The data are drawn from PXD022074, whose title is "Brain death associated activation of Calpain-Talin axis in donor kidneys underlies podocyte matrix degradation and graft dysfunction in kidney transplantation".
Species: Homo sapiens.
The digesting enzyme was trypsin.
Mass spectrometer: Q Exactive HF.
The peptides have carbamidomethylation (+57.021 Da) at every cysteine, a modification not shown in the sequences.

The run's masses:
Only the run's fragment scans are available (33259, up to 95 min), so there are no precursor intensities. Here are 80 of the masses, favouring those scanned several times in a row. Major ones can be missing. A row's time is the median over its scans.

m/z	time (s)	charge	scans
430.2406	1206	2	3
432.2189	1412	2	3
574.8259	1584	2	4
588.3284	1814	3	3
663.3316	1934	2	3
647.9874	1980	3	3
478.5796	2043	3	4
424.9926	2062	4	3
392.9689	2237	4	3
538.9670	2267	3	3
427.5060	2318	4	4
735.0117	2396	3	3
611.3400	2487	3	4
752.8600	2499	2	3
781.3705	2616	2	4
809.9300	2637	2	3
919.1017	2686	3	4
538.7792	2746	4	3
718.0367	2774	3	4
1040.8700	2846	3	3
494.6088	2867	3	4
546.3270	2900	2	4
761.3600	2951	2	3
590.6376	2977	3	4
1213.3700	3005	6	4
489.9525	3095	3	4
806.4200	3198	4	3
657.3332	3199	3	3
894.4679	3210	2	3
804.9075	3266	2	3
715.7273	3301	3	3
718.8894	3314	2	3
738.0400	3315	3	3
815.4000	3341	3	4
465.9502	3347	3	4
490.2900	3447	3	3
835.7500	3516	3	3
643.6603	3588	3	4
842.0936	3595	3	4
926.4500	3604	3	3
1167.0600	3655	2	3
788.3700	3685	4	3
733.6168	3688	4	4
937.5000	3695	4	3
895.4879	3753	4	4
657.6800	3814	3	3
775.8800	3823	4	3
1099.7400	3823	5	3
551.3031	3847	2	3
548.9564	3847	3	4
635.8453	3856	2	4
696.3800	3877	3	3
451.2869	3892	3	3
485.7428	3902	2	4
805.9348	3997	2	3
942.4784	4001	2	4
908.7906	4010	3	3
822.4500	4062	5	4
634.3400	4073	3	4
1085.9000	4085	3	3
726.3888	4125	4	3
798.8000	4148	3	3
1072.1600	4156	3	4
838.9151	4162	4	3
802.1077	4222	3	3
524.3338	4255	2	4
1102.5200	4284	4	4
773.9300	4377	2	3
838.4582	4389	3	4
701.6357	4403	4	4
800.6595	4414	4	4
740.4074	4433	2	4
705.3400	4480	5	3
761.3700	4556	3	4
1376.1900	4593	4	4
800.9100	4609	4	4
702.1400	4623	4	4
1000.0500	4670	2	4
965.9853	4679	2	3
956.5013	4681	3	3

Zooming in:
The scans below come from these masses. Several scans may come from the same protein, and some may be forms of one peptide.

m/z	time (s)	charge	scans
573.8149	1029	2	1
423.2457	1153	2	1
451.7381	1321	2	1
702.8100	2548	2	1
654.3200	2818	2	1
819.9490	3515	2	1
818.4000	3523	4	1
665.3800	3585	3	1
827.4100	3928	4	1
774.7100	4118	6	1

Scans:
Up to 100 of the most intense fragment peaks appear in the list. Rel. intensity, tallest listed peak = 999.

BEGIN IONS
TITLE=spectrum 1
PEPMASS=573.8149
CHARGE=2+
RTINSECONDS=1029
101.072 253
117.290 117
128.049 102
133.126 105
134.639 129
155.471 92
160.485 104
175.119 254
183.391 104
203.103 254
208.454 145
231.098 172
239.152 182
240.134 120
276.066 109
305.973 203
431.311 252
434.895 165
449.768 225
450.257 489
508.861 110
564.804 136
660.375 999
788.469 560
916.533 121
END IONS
Candidate peptides: not identified

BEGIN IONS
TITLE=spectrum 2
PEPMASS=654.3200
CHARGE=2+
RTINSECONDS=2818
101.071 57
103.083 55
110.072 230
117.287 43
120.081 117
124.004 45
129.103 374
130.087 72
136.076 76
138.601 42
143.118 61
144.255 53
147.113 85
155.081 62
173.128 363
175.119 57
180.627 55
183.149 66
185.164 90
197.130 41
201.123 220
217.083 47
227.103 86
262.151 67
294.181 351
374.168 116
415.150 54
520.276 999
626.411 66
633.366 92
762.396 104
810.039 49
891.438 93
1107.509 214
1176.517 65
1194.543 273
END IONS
Candidate peptides:
- ISDTEELPEFK (99%)
Protein: Phosphorylase b kinase regulatory subunit beta (PHKB, Q93100)
Peak labels: 120.081 immonium F, 129.103 y1-H2O, 130.087 y1-NH3, 147.113 y1, 173.128 a2, 201.123 b2, 217.083 internal DT, 227.103 internal PE, 294.181 y2, 374.168 internal PEF, 520.276 y4, 633.366 y5, 762.396 y6, 891.438 y7, 1107.509 y9, 1194.543 y10

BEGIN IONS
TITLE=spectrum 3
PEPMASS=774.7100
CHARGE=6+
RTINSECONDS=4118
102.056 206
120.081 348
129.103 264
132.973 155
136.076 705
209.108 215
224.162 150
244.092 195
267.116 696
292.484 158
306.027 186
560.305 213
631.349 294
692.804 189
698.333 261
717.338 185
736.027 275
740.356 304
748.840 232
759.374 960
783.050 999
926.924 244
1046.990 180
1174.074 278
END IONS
Candidate peptides: unidentified

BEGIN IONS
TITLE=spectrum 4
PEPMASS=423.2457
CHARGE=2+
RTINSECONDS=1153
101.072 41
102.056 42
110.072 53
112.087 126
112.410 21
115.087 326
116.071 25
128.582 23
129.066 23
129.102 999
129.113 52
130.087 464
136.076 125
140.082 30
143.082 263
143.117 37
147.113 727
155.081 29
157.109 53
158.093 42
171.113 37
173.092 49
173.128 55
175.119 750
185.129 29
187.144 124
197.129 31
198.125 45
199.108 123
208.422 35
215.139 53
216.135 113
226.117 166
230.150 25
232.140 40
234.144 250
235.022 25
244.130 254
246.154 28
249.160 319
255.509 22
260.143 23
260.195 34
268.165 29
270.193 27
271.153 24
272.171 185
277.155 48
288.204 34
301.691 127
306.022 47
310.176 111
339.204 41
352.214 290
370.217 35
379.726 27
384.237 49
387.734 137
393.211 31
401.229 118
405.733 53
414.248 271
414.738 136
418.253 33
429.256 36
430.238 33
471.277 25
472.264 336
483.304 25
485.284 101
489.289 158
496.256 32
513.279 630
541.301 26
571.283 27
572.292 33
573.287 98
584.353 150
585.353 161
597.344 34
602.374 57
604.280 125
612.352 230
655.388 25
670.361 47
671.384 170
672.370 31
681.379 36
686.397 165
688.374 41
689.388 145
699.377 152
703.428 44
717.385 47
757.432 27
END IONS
Candidate peptides:
- RLNEVSK (98%)
Protein: Syndetin (VPS50, Q96JG6)
Peak labels: 102.056 immonium E, 112.087 immonium R-NH3, 129.102 y1-H2O, 129.113 a1, 130.087 y1-NH3, 147.113 y1, 216.135 y2-H2O, 234.144 y2, 270.193 b2, 384.237 b3, 414.248 parent-H2O²⁺, 414.738 parent-NH3²⁺, 485.284 a4, 496.256 b4-NH3, 513.279 b4, 584.353 a5, 612.352 b5, 671.384 y6-H2O, 681.379 b6-H2O, 689.388 y6, 699.377 b6

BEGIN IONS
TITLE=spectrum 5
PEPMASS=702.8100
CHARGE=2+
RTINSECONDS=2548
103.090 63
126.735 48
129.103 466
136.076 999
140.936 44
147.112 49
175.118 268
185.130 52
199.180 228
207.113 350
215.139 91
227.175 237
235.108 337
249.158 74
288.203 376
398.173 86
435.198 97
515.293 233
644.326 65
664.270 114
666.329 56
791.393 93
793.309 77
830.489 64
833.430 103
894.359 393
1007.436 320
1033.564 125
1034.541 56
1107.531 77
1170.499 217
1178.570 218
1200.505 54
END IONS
Candidate peptides:
- AYYLTENDMER (99%)
Protein: Syndetin (VPS50, Q96JG6)
Peak labels: 136.076 immonium Y, 175.118 y1, 207.113 a2, 215.139 internal LT, 235.108 b2, 398.173 b3, 435.198 y3, 664.270 y5, 793.309 y6, 894.359 y7, 1007.436 y8, 1170.499 y9

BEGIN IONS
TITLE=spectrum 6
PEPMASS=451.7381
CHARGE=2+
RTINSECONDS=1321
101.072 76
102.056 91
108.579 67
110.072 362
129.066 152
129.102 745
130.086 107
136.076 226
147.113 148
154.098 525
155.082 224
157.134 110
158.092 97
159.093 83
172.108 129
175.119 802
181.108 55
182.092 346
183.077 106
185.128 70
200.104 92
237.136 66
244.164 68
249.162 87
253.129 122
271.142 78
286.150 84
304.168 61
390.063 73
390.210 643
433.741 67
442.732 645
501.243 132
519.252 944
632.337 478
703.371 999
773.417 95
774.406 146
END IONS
Candidate peptides:
- QAALESQR (99%)
Protein: Rabenosyn-5 (RBSN, Q9H1K0)
Peak labels: 101.072 a1, 102.056 immonium E, 157.134 internal AL-CO, 158.092 y1-NH3, 172.108 a2, 175.119 y1, 182.092 b2-H2O, 183.077 b2-NH3, 185.128 internal AL, 200.104 b2, 253.129 b3-H2O, 271.142 b3, 286.150 y2-NH3, 390.210 y3, 442.732 parent-H2O²⁺, 501.243 y4-H2O, 519.252 y4, 632.337 y5, 703.371 y6, 774.406 y7

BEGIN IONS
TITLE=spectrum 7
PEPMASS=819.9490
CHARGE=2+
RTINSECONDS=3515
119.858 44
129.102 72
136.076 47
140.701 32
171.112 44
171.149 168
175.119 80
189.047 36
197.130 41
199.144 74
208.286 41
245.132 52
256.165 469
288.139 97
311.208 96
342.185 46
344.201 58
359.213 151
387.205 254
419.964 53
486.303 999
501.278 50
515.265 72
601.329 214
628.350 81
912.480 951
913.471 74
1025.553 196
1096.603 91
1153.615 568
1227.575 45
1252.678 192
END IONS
Candidate peptides:
- VVGMVGALPVDDPTLR (99%)
Protein: N-acetyltransferase 8 (NAT8, Q9UHE5)
Peak labels: 171.149 a2, 175.119 y1, 197.130 internal PV, 199.144 b2, 256.165 b3, 288.139 internal VGM, 359.213 a4, 387.205 b4, 486.303 y4, 601.329 y5, 912.480 y8, 1025.553 y9, 1096.603 y10, 1153.615 y11, 1252.678 y12

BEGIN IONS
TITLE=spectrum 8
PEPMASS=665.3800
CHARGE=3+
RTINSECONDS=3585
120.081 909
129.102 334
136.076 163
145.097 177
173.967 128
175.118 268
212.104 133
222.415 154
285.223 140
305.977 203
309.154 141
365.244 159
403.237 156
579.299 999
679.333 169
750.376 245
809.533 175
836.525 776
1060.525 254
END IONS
Candidate peptides:
- TAVLRVPVPPNVAFELDR via the M+1 peak (90%)
Protein: Rho guanine nucleotide exchange factor 1 (ARHGEF1, Q92888)
Peak labels: 120.081 immonium F, 145.097 a2, 175.118 y1, 212.104 internal PN, 309.154 internal PPN, 403.237 y3, 579.299 y10²⁺, 679.333 y5, 750.376 y6, 836.525 b8, 1060.525 y9

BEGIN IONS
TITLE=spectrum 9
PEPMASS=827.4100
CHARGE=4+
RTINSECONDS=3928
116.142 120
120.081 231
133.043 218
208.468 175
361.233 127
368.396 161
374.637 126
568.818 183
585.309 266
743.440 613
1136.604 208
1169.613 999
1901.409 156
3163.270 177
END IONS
Candidate peptides:
- GSCFWVAESEEKVVGMVGALPVDDPTLREK via the M+1 peak (60%)
Protein: N-acetyltransferase 8 (NAT8, Q9UHE5), if the peptide is right
Peak labels: 120.081 immonium F, 133.043 immonium C(cam), 585.309 y10²⁺, 743.440 y6, 1169.613 y10

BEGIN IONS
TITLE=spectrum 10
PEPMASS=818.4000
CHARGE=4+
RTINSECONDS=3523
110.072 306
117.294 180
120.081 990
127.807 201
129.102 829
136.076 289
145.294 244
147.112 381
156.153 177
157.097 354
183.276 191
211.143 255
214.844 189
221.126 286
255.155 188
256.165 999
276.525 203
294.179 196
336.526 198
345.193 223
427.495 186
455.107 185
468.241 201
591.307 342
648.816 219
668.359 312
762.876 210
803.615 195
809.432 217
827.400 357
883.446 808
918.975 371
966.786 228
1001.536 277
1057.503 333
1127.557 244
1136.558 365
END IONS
Candidate peptides:
- VGVVQYSHEGTFEAIQLDDERIDSLSSFK via the M+1 peak (40%)
- VGVVQ(deam)YSHEGTFEAIQLDDERIDSLSSFK (25%)
- VGVVQYSHEGTFEAIQ(deam)LDDERIDSLSSFK (15%)
Protein: Collagen alpha-2(VI) chain (COL6A2, P12110), if the peptide is right
Peak labels, taking the likeliest candidate: 110.072 immonium H, 120.081 immonium F, 129.102 a2, 136.076 immonium Y, 147.112 y1, 157.097 b2, 256.165 b3, 294.179 y2, 468.241 y4, 591.307 y10²⁺, 648.816 y11²⁺, 668.359 y6, 762.876 y13²⁺, 883.446 y15²⁺, 918.975 y16²⁺, 1057.503 y28³⁺, 1127.557 y20-NH3²⁺

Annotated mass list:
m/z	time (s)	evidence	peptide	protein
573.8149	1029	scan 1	not assigned	-
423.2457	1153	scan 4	RLNEVSK	VPS50
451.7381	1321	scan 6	QAALESQR	RBSN
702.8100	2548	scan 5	AYYLTENDMER	VPS50
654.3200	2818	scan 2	ISDTEELPEFK	PHKB
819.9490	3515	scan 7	VVGMVGALPVDDPTLR	NAT8
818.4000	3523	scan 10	VGVVQYSHEGTFEAIQLDDERIDSLSSFK via the M+1 peak (only a guess)	COL6A2, if the peptide is right
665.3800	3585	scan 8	TAVLRVPVPPNVAFELDR via the M+1 peak	ARHGEF1
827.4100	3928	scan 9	GSCFWVAESEEKVVGMVGALPVDDPTLREK via the M+1 peak (uncertain)	NAT8, if the peptide is right
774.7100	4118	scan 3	not assigned	-

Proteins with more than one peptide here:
- Scans 4 and 5: 2 peptides of Syndetin (VPS50, Q96JG6). These scans cover residues 829-835 and 909-919 of its 964 residues.